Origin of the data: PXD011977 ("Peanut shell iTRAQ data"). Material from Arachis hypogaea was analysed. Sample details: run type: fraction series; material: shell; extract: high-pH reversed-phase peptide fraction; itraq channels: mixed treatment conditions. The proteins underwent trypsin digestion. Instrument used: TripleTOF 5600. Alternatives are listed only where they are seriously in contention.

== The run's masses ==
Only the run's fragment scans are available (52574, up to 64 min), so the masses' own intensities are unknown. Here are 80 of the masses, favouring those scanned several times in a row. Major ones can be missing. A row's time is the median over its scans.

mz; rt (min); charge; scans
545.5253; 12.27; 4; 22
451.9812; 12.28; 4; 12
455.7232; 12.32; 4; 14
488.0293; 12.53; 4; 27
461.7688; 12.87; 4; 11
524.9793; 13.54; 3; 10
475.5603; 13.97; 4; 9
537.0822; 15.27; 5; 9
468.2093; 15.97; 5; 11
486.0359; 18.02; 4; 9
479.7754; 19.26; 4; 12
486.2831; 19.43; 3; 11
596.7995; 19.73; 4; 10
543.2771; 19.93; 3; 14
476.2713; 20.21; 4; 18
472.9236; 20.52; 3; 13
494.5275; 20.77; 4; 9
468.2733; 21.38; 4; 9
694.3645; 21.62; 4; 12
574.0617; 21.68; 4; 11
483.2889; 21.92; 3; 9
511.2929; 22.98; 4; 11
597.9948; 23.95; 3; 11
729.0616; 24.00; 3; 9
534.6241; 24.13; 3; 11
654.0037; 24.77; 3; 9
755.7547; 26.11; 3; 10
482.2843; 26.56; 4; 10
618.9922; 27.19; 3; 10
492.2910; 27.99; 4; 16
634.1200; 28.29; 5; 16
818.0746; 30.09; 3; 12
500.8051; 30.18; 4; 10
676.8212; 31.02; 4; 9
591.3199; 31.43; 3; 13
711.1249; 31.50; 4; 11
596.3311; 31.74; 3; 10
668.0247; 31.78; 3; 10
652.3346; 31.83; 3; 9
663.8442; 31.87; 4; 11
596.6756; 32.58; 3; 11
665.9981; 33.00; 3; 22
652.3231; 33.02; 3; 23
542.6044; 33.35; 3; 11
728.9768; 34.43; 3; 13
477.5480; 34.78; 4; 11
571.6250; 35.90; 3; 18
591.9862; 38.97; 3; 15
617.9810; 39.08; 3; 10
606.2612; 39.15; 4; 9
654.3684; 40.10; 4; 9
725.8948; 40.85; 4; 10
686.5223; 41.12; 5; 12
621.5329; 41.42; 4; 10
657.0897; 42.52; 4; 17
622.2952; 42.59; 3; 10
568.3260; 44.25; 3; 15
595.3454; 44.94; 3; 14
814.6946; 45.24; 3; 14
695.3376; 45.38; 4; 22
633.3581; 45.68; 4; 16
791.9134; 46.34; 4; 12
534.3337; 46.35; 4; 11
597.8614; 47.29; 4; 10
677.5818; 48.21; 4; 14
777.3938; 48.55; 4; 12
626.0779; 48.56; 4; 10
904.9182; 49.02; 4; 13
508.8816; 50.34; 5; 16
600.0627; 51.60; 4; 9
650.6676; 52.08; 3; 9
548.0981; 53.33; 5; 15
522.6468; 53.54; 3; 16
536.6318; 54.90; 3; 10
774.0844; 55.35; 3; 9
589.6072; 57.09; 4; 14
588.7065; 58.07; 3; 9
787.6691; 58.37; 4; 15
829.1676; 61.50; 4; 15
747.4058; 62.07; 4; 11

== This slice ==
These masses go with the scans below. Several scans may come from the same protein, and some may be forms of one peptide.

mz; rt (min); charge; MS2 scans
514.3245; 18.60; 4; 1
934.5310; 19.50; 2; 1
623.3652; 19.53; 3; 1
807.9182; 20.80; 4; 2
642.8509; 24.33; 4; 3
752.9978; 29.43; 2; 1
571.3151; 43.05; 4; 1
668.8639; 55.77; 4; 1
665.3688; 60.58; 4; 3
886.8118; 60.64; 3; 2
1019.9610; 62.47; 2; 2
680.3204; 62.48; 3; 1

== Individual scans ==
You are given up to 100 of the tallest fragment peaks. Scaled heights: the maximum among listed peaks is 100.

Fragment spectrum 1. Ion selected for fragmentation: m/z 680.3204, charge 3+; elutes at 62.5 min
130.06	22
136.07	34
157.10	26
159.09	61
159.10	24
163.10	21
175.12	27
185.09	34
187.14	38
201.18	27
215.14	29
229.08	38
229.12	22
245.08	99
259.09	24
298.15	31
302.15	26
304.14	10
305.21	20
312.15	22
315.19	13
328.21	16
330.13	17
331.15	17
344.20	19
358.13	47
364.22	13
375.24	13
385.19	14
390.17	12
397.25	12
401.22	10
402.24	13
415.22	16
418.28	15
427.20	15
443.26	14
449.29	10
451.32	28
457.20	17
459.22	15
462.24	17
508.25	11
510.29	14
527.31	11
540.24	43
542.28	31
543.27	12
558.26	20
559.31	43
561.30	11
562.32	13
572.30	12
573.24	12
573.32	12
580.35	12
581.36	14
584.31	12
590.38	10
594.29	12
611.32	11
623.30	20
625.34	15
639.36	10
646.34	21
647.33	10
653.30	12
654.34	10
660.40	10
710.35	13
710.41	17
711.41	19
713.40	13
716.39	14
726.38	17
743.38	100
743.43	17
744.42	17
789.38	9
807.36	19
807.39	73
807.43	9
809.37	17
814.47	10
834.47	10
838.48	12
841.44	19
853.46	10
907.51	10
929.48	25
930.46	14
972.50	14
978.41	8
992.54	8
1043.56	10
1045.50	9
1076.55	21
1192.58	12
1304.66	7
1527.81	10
Peptide: (ac)-ADEVTLLDFWPSPFGM(ox)R
Assignment confidence: strong, 90%
Source protein: Glutathione S-transferase (Ahy_A07g036946, A0A445CHF7)
Identified fragments: y1 at 175.12; b2 at 229.08; y5 2+ at 312.15; a3 at 330.13; b3 at 358.13; b4 at 457.20; y5 at 623.30; b6-H2O at 653.30; y7-H2O at 789.38; y7 at 807.39

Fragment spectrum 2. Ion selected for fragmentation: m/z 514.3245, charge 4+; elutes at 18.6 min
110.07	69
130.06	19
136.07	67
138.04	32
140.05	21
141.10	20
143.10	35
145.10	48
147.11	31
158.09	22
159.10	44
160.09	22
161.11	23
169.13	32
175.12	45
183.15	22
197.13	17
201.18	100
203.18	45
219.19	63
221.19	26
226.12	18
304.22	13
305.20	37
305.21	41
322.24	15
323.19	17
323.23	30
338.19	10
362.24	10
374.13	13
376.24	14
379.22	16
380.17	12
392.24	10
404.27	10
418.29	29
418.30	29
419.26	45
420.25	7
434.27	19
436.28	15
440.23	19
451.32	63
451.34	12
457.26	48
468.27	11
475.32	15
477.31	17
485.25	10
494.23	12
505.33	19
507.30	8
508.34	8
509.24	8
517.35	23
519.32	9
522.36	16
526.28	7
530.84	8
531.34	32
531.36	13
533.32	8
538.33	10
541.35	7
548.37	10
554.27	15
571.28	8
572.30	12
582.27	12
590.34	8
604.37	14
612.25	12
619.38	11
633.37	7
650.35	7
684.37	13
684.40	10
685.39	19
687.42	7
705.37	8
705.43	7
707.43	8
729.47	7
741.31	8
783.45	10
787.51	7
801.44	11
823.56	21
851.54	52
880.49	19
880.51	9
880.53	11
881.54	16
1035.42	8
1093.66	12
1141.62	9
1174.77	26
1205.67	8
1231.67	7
Peptide: (itraq8)-NK(itraq8)PIIPVLNPQGR
Assignment confidence: very strong, 99%
Source protein: Protein SIEVE ELEMENT OCCLUSION B (Ahy_A02g005455, A0A445E770)
Identified fragments: y1-NH3 at 158.09; y1 at 175.12; b1 at 419.26; y4-NH3 at 440.23; y4 at 457.26; b4 2+ at 531.34; y5-NH3 at 554.27; y5 at 571.28; y6 at 684.37; y7 at 783.45; a2 at 823.56; b2 at 851.54; y8 at 880.51; b5 at 1174.77

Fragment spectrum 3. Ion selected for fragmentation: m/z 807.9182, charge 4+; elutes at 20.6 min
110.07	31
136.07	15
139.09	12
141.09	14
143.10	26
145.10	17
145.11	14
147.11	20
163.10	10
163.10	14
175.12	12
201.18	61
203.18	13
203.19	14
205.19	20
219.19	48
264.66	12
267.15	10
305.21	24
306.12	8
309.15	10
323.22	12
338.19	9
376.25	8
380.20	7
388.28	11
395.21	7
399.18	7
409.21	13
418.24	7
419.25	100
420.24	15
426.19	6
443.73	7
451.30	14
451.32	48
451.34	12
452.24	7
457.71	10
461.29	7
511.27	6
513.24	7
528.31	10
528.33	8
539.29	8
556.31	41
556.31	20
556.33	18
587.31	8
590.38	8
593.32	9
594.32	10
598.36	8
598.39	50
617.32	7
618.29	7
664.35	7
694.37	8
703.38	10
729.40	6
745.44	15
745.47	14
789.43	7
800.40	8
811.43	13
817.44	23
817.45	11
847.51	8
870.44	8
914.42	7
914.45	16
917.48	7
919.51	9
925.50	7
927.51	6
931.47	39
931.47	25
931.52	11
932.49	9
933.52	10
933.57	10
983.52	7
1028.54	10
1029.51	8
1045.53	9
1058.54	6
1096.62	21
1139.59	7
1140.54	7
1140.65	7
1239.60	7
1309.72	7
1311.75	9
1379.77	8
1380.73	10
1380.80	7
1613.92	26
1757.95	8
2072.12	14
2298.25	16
Peptide: (itraq8)-NHFNNPQTC(cam)K(itraq8)PSVYSTFFK(itraq8)
Assignment confidence: very strong, 99%
Source protein: Osmotin-like protein (Ahy_A03g016759, A0A445E480)
Identified fragments: imm(H) at 110.07; intact tag at 305.21; b4 2+ at 409.21; b1 at 419.25; y1 at 451.32; a2 at 528.33; b2-NH3 at 539.29; b2 at 556.31; y2 at 598.39; b10 3+ at 617.32; b3 at 703.38; y3 at 745.47; a4 at 789.43; b4-NH3 at 800.40; b4 at 817.44; b5-NH3 at 914.45; b10 2+ at 925.50; b5 at 931.47; y5 at 933.52; b6 at 1028.54; b13-NH3 2+ at 1058.54; y6 at 1096.62; b14-H2O 2+ at 1139.59; b8-H2O at 1239.60; y9 at 1379.77; y14 at 2298.25

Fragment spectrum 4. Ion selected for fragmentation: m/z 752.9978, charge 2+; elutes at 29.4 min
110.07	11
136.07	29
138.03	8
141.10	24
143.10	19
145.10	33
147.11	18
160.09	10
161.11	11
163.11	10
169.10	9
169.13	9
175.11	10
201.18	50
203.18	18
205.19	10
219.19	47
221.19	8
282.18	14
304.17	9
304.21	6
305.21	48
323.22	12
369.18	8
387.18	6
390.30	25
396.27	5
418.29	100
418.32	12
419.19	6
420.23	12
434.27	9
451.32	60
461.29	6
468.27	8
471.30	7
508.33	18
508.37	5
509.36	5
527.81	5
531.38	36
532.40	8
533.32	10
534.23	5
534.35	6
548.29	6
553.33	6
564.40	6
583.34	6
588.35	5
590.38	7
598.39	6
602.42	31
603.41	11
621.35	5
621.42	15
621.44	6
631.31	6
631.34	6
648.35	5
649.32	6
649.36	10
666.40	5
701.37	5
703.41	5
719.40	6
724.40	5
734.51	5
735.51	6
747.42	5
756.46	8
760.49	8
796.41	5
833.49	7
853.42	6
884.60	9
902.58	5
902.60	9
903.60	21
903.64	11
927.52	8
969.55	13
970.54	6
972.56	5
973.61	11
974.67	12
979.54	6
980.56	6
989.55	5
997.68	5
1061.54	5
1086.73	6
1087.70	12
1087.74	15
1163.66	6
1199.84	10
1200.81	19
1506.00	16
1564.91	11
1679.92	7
Peptide: no reliable match

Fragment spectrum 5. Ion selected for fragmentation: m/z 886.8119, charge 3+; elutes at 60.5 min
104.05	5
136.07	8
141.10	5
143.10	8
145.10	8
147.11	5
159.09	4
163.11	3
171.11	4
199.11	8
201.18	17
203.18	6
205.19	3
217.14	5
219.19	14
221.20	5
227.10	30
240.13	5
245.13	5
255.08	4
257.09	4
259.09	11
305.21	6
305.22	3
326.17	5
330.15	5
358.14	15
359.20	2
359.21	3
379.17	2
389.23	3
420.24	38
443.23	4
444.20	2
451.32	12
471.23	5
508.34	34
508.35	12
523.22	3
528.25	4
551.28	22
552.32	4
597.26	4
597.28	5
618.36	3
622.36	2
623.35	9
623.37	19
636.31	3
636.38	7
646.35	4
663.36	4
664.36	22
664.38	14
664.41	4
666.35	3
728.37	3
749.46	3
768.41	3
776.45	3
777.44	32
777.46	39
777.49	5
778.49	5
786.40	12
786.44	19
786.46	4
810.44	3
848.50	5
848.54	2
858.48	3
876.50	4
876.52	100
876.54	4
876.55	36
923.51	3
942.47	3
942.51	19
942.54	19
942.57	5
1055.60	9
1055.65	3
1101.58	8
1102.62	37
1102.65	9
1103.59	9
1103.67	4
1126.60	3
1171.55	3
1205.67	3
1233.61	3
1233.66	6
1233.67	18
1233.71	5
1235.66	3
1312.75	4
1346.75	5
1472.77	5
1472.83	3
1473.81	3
Peptide: (itraq8)-N(deam)MIIVPEMIGSIIGVYN(deam)GK(itraq8)
Assignment confidence: very strong, 99%
Source protein: Protein FAR1-RELATED SEQUENCE (Ahy_A06g026381, A0A445CKC1)
Identified fragments: imm(M) at 104.05; imm(Y) at 136.07; PE-CO internal at 199.11; MI-CO internal at 217.14; PE internal at 227.10; MI internal at 245.13; VPE internal at 326.17; PEM internal at 358.14; b1 at 420.24; y1 at 451.32; PEMI internal at 471.23; y2 at 508.34; PEMIG internal at 528.25; b2 at 551.28; y3 at 623.37; a3 at 636.38; b3-H2O at 646.35; b3 at 664.36; y4-H2O at 768.41; b4 at 777.46; y4 at 786.44; b5 at 876.52; y6 at 942.51; y7 at 1055.60; b7 at 1102.62; b8 at 1233.66; y10 at 1312.75; b9 at 1346.75; b11-H2O at 1472.77

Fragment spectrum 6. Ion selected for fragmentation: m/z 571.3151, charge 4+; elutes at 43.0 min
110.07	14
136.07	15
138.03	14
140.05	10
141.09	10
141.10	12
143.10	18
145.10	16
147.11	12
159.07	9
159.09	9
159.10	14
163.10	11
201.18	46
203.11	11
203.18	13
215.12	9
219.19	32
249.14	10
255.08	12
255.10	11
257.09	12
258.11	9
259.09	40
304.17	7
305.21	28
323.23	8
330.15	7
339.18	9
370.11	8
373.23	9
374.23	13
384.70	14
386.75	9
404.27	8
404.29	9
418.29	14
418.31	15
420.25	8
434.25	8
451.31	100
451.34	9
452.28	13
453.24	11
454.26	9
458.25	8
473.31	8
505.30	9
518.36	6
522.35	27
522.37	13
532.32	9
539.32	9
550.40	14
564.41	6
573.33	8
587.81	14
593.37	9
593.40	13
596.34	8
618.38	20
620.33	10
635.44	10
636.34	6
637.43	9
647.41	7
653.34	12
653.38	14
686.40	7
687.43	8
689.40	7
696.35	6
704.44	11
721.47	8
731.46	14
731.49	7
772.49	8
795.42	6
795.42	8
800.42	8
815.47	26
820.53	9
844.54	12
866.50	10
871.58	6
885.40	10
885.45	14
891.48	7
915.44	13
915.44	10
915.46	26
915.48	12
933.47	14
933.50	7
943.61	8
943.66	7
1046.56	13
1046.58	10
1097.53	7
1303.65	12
Peptide: (itraq8)-FSGGFDISAFGGIQAAK(itraq8) selected as M+1
Assignment confidence: strong, 95%
Source protein: Uncharacterized protein (Ahy_B01g055664, A0A445AWT5)
Identified fragments: y1 at 451.31; b1 at 452.28; y2 at 522.35; b2 at 539.32; y3 at 593.40; b3 at 596.34; b5 at 800.42; b6 at 915.46; y16 2+ at 915.48; b8-H2O at 1097.53

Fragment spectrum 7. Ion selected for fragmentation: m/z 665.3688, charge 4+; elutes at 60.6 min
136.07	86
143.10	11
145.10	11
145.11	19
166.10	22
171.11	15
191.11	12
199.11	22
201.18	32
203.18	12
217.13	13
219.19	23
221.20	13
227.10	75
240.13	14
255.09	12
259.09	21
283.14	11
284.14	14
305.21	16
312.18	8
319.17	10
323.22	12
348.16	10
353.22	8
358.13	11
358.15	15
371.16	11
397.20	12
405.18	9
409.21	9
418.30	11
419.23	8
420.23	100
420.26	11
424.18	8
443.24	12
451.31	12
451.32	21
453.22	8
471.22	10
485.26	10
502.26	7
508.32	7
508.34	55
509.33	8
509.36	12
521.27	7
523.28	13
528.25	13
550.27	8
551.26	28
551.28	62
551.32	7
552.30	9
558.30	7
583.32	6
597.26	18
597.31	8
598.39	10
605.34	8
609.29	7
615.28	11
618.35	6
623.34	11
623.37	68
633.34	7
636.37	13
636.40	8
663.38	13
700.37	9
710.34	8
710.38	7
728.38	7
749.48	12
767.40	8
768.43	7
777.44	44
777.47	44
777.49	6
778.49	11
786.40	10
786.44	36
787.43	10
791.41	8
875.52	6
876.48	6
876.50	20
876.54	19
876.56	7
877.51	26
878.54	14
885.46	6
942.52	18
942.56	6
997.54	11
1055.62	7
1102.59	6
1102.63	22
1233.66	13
The same neutral mass as scan 5, in a different charge state and at about the same time. Recurring here: that scan's b7, b8, y1, y2, y3, y4, y6 and y7.
Peptide: (itraq8)-N(deam)MIIVPEMIGSIIGVYN(deam)GK(itraq8)
Assignment confidence: very strong, 99%
Source protein: Protein FAR1-RELATED SEQUENCE (Ahy_A06g026381, A0A445CKC1)
Identified fragments: imm(Y) at 136.07; y3 2+ at 312.18; PEM internal at 358.15; b1 at 420.23; y1 at 451.32; y2 at 508.34; a2 at 523.28; PEMIG internal at 528.25; b2 at 551.28; PEMIGS internal at 615.28; y3 at 623.37; a3 at 636.37; y4-H2O at 768.43; b4 at 777.44; y4 at 786.44; b5 at 876.50; y6 at 942.52; y7 at 1055.62; b7 at 1102.59; b8 at 1233.66

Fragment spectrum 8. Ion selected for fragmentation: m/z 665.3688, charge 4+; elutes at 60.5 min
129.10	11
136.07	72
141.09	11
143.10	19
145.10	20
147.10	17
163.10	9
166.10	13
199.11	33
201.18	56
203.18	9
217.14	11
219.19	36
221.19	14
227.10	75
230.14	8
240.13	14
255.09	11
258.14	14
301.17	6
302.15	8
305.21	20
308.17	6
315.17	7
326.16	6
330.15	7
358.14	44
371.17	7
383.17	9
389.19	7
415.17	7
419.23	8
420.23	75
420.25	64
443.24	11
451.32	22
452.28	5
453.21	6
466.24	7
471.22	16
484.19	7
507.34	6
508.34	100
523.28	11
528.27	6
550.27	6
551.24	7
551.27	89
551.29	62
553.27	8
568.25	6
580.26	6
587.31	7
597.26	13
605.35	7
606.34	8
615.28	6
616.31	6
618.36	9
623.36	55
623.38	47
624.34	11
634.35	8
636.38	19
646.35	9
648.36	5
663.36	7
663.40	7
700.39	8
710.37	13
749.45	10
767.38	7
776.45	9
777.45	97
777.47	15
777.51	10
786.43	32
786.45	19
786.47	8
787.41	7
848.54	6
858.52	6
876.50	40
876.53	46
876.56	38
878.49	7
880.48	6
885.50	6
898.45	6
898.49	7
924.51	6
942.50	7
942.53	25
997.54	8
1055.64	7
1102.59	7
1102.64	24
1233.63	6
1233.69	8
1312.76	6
The same precursor as scan 7 and at about the same time. Recurring here: scan 7's b4, b5, b7, b8, y1, y2, y4 and y6.
Peptide: (itraq8)-N(deam)MIIVPEMIGSIIGVYN(deam)GK(itraq8)
Assignment confidence: very strong, 99%
Source protein: Protein FAR1-RELATED SEQUENCE (Ahy_A06g026381, A0A445CKC1)
Identified fragments: imm(Y) at 136.07; IGS-H2O internal at 240.13; IGS internal at 258.14; MIG internal at 302.15; PEM internal at 358.14; b1 at 420.23; y1 at 451.32; PEMI internal at 471.22; y2 at 508.34; a2 at 523.28; b2 at 551.27; y3-NH3 at 606.34; y3 at 623.36; a3 at 636.38; b3-H2O at 646.35; y10-NH3 2+ at 648.36; a4 at 749.45; b4 at 777.45; y4 at 786.43; b5 at 876.50; y5 at 885.50; y6 at 942.53; b7 at 1102.59; b8 at 1233.63; y10 at 1312.76

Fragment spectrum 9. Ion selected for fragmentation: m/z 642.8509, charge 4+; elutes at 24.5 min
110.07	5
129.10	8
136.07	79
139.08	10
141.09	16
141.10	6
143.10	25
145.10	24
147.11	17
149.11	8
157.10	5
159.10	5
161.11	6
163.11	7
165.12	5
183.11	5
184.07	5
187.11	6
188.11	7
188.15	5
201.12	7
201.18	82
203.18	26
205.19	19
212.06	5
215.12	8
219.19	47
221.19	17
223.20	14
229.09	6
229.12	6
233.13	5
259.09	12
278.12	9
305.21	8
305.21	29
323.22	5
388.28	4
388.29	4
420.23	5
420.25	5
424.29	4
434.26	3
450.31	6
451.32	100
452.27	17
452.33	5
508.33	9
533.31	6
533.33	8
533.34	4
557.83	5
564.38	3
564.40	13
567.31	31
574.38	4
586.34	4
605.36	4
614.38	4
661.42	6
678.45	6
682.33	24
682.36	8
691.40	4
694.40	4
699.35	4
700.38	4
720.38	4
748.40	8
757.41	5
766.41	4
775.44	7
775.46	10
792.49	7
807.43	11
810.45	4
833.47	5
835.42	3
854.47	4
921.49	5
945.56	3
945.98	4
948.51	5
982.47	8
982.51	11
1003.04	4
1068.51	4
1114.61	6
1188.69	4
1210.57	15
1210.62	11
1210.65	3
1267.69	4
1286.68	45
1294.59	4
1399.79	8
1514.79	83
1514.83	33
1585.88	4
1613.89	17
Peptide: (itraq8)-FDDK(itraq8)GDLDVYNNLK(itraq8)
Assignment confidence: very strong, 99%
Source protein: Secoisolariciresinol dehydrogenase (Ahy_A08g040601, A0A445BZQ3)
Identified fragments: imm(Y) at 136.07; intact tag at 305.21; a1 at 424.29; y1 at 451.32; b1 at 452.27; b4 2+ at 557.83; y2 at 564.40; b2 at 567.31; b5 2+ at 586.34; DK(itraq8)G internal at 605.36; y3-NH3 at 661.42; y3 at 678.45; b3 at 682.33; b7 2+ at 700.38; DDK(itraq8)G internal at 720.38; y4-NH3 at 775.46; y4 at 792.49; b9 2+ at 807.43; b11 2+ at 945.98; b6 at 1286.68; b7 at 1399.79; b8 at 1514.79; a9 at 1585.88; b9 at 1613.89

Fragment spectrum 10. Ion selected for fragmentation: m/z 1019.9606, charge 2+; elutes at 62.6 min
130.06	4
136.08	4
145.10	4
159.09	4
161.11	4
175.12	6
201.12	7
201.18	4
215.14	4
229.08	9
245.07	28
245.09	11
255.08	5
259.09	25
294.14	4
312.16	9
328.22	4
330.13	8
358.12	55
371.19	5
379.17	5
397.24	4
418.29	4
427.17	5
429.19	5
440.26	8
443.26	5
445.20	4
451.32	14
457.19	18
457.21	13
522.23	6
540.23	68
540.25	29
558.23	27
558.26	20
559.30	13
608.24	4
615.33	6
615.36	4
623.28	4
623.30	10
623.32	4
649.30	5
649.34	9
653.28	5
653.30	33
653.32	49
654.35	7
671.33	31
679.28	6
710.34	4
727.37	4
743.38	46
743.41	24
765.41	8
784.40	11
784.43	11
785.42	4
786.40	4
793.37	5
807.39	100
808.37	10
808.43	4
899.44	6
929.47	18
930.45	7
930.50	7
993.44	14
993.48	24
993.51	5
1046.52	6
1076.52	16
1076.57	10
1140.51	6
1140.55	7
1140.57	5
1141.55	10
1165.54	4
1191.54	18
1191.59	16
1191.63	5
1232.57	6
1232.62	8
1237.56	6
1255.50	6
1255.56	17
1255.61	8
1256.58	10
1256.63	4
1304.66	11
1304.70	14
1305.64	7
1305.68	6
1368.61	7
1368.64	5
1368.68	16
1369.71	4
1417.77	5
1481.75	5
The same neutral mass as scan 1, in a different charge state and at about the same time. The peaks in common include scan 1's b2, b3, b4, y1, y5 and y7.
Peptide: (ac)-ADEVTLLDFWPSPFGM(ox)R
Assignment confidence: very strong, 99%
Source protein: Glutathione S-transferase (Ahy_A07g036946, A0A445CHF7)
Identified fragments: imm(W) at 159.09; y1 at 175.12; b2 at 229.08; TLL internal at 328.22; a3 at 330.13; b3 at 358.12; y3 at 379.17; DEVT internal at 445.20; b4 at 457.19; b5-H2O at 540.23; b5 at 558.23; y5-CH4SO at 559.30; y5 at 623.30; b6-H2O at 653.32; b6 at 671.33; y6 at 710.34; y7-CH4SO at 743.38; b7 at 784.40; y7 at 807.39; b8 at 899.44; y8 at 993.44; b9 at 1046.52; y9-CH4SO at 1076.52; y9 at 1140.55; b10 at 1232.57; y10-H2O at 1237.56; y10 at 1255.56; y11 at 1368.64; y12 at 1481.75

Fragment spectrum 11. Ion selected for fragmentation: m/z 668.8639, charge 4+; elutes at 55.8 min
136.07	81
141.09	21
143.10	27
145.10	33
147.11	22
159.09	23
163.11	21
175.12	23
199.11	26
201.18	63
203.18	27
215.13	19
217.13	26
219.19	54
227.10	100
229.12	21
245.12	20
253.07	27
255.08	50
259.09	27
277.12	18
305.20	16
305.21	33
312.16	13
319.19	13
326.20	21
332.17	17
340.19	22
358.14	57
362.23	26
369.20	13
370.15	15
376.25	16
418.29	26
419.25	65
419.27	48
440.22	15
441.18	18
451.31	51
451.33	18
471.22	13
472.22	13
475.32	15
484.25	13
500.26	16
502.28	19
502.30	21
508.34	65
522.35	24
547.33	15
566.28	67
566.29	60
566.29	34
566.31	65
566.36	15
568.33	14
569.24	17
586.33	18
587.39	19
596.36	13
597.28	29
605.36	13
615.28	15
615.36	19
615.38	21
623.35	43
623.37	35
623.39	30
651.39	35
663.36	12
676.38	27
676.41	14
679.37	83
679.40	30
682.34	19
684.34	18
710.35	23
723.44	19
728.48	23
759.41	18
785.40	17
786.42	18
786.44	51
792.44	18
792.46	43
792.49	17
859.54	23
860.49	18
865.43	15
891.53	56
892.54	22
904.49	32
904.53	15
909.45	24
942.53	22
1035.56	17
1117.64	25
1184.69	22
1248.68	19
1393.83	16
Peptide: (itraq8)-NM(ox)IIVPEMIGSIIGVYNGK(itraq8)
Assignment confidence: very strong, 99%
Source protein: Protein FAR1-RELATED SEQUENCE (Ahy_A06g026381, A0A445CKC1)
Identified fragments: intact tag at 305.21; b1 at 419.25; y1 at 451.31; y2 at 508.34; b2 at 566.29; y3-NH3 at 605.36; a3 at 651.39; b3 at 679.37; b4 at 792.46; b5 at 891.53; b7 at 1117.64; b8 at 1248.68

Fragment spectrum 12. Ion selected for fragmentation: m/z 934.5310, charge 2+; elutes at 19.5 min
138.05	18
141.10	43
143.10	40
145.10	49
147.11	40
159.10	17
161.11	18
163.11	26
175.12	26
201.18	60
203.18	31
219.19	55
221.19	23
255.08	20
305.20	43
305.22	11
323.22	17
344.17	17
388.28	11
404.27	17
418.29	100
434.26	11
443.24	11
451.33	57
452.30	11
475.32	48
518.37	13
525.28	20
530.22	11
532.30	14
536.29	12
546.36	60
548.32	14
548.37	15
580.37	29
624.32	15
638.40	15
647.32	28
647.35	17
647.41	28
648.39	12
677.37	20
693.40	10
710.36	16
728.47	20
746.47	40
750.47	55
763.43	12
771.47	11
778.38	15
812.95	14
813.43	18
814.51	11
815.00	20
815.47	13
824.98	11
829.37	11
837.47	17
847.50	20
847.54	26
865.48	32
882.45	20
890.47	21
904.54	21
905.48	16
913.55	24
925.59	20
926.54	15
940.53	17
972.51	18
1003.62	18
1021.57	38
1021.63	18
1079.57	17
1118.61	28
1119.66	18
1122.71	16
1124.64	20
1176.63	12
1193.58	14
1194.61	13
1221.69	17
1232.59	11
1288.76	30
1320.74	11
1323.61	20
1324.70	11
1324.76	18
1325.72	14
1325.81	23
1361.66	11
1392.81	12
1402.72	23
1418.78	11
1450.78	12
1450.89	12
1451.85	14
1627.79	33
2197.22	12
Peptide: (itraq8)-LGATVTGVDAVEK(itraq8)
Assignment confidence: very strong, 99%
Source protein: Ubiquinone biosynthesis O-methyltransferase, mitochondrial (COQ3, A0A444YEY0)
Identified fragments: b1 at 418.29; y1 at 451.33; b2 at 475.32; a3 at 518.37; b3 at 546.36; y2 at 580.37; b4 at 647.41; b5-H2O at 728.47; b5 at 746.47; y4 at 750.47; y5-H2O at 847.50; b6 at 847.54; b7 at 904.54; b8 at 1003.62; y7 at 1021.57; b9 at 1118.61; y9 at 1221.69; b11 at 1288.76; y12 at 1450.78

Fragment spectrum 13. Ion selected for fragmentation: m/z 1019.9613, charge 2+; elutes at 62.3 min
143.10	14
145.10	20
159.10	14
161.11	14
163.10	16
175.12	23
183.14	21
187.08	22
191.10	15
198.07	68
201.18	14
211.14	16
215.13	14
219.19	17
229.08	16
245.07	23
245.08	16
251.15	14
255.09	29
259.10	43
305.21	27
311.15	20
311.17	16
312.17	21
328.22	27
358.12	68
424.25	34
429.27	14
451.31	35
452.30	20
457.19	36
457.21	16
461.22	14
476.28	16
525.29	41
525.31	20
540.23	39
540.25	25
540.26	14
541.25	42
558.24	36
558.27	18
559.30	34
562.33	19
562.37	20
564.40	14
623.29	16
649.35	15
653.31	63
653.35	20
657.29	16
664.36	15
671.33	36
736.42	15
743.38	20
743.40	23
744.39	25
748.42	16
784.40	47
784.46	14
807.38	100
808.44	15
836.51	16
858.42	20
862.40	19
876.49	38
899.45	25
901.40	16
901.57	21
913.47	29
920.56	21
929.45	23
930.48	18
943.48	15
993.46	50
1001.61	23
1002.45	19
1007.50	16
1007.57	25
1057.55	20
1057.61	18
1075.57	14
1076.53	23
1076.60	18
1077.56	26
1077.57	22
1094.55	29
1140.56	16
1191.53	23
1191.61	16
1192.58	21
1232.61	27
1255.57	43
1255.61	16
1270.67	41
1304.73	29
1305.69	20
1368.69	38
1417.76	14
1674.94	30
Same precursor as scan 10 and at about the same time. The peaks in common include that scan's b6, b7, b8, y1, y5, y7, y8 and y10.
Peptide: (ac)-ADEVTLLDFWPSPFGM(ox)R
Assignment confidence: very strong, 99%
Source protein: Glutathione S-transferase (Ahy_A07g036946, A0A445CHF7)
Identified fragments: y1 at 175.12; b2 at 229.08; TLL internal at 328.22; b3 at 358.12; b4 at 457.19; b5-H2O at 540.23; b5 at 558.24; y5-CH4SO at 559.30; y5 at 623.29; b6-H2O at 653.31; b6 at 671.33; y7-CH4SO at 743.38; b7 at 784.40; y7 at 807.38; b8 at 899.45; y8 at 993.46; y9-CH4SO at 1076.53; b10 at 1232.61; y10 at 1255.57

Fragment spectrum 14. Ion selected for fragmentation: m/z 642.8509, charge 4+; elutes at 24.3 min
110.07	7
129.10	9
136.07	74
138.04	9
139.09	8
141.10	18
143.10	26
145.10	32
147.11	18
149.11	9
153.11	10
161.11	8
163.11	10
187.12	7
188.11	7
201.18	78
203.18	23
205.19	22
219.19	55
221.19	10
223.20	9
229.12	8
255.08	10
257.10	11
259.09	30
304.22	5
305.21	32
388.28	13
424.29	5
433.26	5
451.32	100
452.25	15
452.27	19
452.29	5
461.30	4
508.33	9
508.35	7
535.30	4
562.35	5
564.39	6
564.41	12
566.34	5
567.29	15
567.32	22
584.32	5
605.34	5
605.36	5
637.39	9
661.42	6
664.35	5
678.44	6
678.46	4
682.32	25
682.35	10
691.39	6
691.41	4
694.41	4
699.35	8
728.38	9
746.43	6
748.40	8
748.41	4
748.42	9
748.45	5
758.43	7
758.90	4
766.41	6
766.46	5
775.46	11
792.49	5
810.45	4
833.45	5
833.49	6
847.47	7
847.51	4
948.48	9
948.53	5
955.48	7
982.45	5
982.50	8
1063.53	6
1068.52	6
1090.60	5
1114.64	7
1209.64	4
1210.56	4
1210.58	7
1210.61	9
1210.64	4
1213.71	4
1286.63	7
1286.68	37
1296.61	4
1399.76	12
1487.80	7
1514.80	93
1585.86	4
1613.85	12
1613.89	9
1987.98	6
Same precursor as scan 9 and at about the same time. The peaks in common include that scan's b6, b7, b8, b9, y1, y2, y3 and y4.
Peptide: (itraq8)-FDDK(itraq8)GDLDVYNNLK(itraq8)
Assignment confidence: very strong, 99%
Source protein: Secoisolariciresinol dehydrogenase (Ahy_A08g040601, A0A445BZQ3)
Identified fragments: imm(Y) at 136.07; intact tag at 305.21; y1 at 451.32; b1 at 452.27; y2 at 564.41; b2 at 567.32; y3-NH3 at 661.42; y3 at 678.44; b3 at 682.32; b7-H2O 2+ at 691.39; y4-NH3 at 775.46; y4 at 792.49; b4 at 1114.64; b6 at 1286.68; b7 at 1399.76; b8 at 1514.80; a9 at 1585.86; b9 at 1613.85; b12-NH3 at 1987.98

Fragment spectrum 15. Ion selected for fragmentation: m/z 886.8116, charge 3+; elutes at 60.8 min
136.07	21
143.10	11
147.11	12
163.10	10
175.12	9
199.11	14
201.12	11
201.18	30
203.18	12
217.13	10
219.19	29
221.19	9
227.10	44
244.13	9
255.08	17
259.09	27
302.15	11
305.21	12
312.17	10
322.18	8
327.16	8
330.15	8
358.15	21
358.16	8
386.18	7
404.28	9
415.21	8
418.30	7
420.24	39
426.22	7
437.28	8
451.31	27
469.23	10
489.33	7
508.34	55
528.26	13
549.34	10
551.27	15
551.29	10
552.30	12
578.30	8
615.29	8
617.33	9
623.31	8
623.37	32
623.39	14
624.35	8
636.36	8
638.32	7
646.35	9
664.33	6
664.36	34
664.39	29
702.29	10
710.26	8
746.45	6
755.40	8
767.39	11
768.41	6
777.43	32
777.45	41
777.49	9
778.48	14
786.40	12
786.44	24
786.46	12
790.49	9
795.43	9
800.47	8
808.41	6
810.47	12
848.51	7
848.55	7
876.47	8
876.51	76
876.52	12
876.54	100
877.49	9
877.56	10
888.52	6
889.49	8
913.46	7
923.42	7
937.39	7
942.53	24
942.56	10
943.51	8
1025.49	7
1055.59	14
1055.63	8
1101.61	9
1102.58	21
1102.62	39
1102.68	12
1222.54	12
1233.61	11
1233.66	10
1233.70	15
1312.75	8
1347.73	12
The same precursor as scan 5 and at about the same time. Shared peaks include that scan's b7, b8, y1, y2, y3, y4, y6 and y10.
Peptide: (itraq8)-N(deam)MIIVPEMIGSIIGVYN(deam)GK(itraq8)
Assignment confidence: very strong, 99%
Source protein: Protein FAR1-RELATED SEQUENCE (Ahy_A06g026381, A0A445CKC1)
Identified fragments: imm(Y) at 136.07; MIG internal at 302.15; intact tag at 305.21; PEM internal at 358.15; b1 at 420.24; y1 at 451.31; y2 at 508.34; y3 at 623.37; b3-H2O at 646.35; b3 at 664.36; b4 at 777.45; y4 at 786.44; b5 at 876.52; y6 at 942.53; b7 at 1102.62; b8 at 1233.66; y10 at 1312.75

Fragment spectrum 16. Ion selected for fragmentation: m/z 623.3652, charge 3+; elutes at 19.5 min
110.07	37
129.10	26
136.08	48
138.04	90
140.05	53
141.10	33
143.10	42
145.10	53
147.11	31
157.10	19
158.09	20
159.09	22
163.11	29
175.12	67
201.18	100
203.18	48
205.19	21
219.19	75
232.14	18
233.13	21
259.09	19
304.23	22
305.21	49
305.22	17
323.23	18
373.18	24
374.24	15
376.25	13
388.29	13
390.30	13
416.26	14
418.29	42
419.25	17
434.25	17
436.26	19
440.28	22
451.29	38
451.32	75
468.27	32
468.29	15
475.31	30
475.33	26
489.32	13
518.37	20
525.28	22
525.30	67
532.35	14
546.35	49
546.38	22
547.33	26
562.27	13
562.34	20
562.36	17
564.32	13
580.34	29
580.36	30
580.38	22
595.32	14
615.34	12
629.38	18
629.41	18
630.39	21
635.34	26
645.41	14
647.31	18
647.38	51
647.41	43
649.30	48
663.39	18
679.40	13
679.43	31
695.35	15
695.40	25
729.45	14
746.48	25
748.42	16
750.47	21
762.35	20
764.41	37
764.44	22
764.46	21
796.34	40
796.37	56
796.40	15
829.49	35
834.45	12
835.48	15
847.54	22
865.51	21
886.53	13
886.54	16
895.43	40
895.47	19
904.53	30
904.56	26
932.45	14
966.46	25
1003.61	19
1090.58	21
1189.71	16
Same neutral mass as scan 12, at another charge and at about the same time. The peaks in common include scan 12's b4, b5, b6, b7, b8, y1, y2 and y4.
Peptide: (itraq8)-LGATVTGVDAVEK(itraq8)
Assignment confidence: very strong, 99%
Source protein: Ubiquinone biosynthesis O-methyltransferase, mitochondrial (COQ3, A0A444YEY0)
Identified fragments: a1 at 390.30; b1 at 418.29; y1 at 451.32; b2 at 475.33; a3 at 518.37; b3 at 546.35; y2-H2O at 562.36; y2 at 580.36; b4 at 647.41; y3 at 679.43; b5 at 746.48; y4 at 750.47; b6-H2O at 829.49; b6 at 847.54; y5 at 865.51; b7-H2O at 886.53; b7 at 904.53; b8 at 1003.61

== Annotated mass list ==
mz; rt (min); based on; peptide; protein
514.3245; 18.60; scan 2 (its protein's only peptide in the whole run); (itraq8)-NK(itraq8)PIIPVLNPQGR; Protein SIEVE ELEMENT OCCLUSION B (A0A445E770) (rests on one peptide)
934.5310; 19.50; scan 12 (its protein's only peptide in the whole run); (itraq8)-LGATVTGVDAVEK(itraq8); COQ3 (rests on one peptide)
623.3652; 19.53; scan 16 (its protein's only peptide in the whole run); (itraq8)-LGATVTGVDAVEK(itraq8); COQ3 (rests on one peptide)
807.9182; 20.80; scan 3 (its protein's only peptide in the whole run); (itraq8)-NHFNNPQTC(cam)K(itraq8)PSVYSTFFK(itraq8); Osmotin-like protein (A0A445E480) (rests on one peptide)
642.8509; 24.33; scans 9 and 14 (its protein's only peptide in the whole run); (itraq8)-FDDK(itraq8)GDLDVYNNLK(itraq8); Secoisolariciresinol dehydrogenase (A0A445BZQ3) (rests on one peptide)
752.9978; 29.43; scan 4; no label; -
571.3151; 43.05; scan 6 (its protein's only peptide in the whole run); (itraq8)-FSGGFDISAFGGIQAAK(itraq8) selected as M+1; Uncharacterized protein (A0A445AWT5) (rests on one peptide)
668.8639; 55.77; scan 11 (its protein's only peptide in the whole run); (itraq8)-NM(ox)IIVPEMIGSIIGVYNGK(itraq8); Protein FAR1-RELATED SEQUENCE (A0A445CKC1) (rests on one peptide)
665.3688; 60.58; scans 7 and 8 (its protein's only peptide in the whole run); (itraq8)-N(deam)MIIVPEMIGSIIGVYN(deam)GK(itraq8); Protein FAR1-RELATED SEQUENCE (A0A445CKC1) (rests on one peptide)
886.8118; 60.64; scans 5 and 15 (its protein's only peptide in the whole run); (itraq8)-N(deam)MIIVPEMIGSIIGVYN(deam)GK(itraq8); Protein FAR1-RELATED SEQUENCE (A0A445CKC1) (rests on one peptide)
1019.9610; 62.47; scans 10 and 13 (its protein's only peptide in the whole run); (ac)-ADEVTLLDFWPSPFGM(ox)R; Glutathione S-transferase (A0A445CHF7) (rests on one peptide)
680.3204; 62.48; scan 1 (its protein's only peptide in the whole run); (ac)-ADEVTLLDFWPSPFGM(ox)R; Glutathione S-transferase (A0A445CHF7) (rests on one peptide)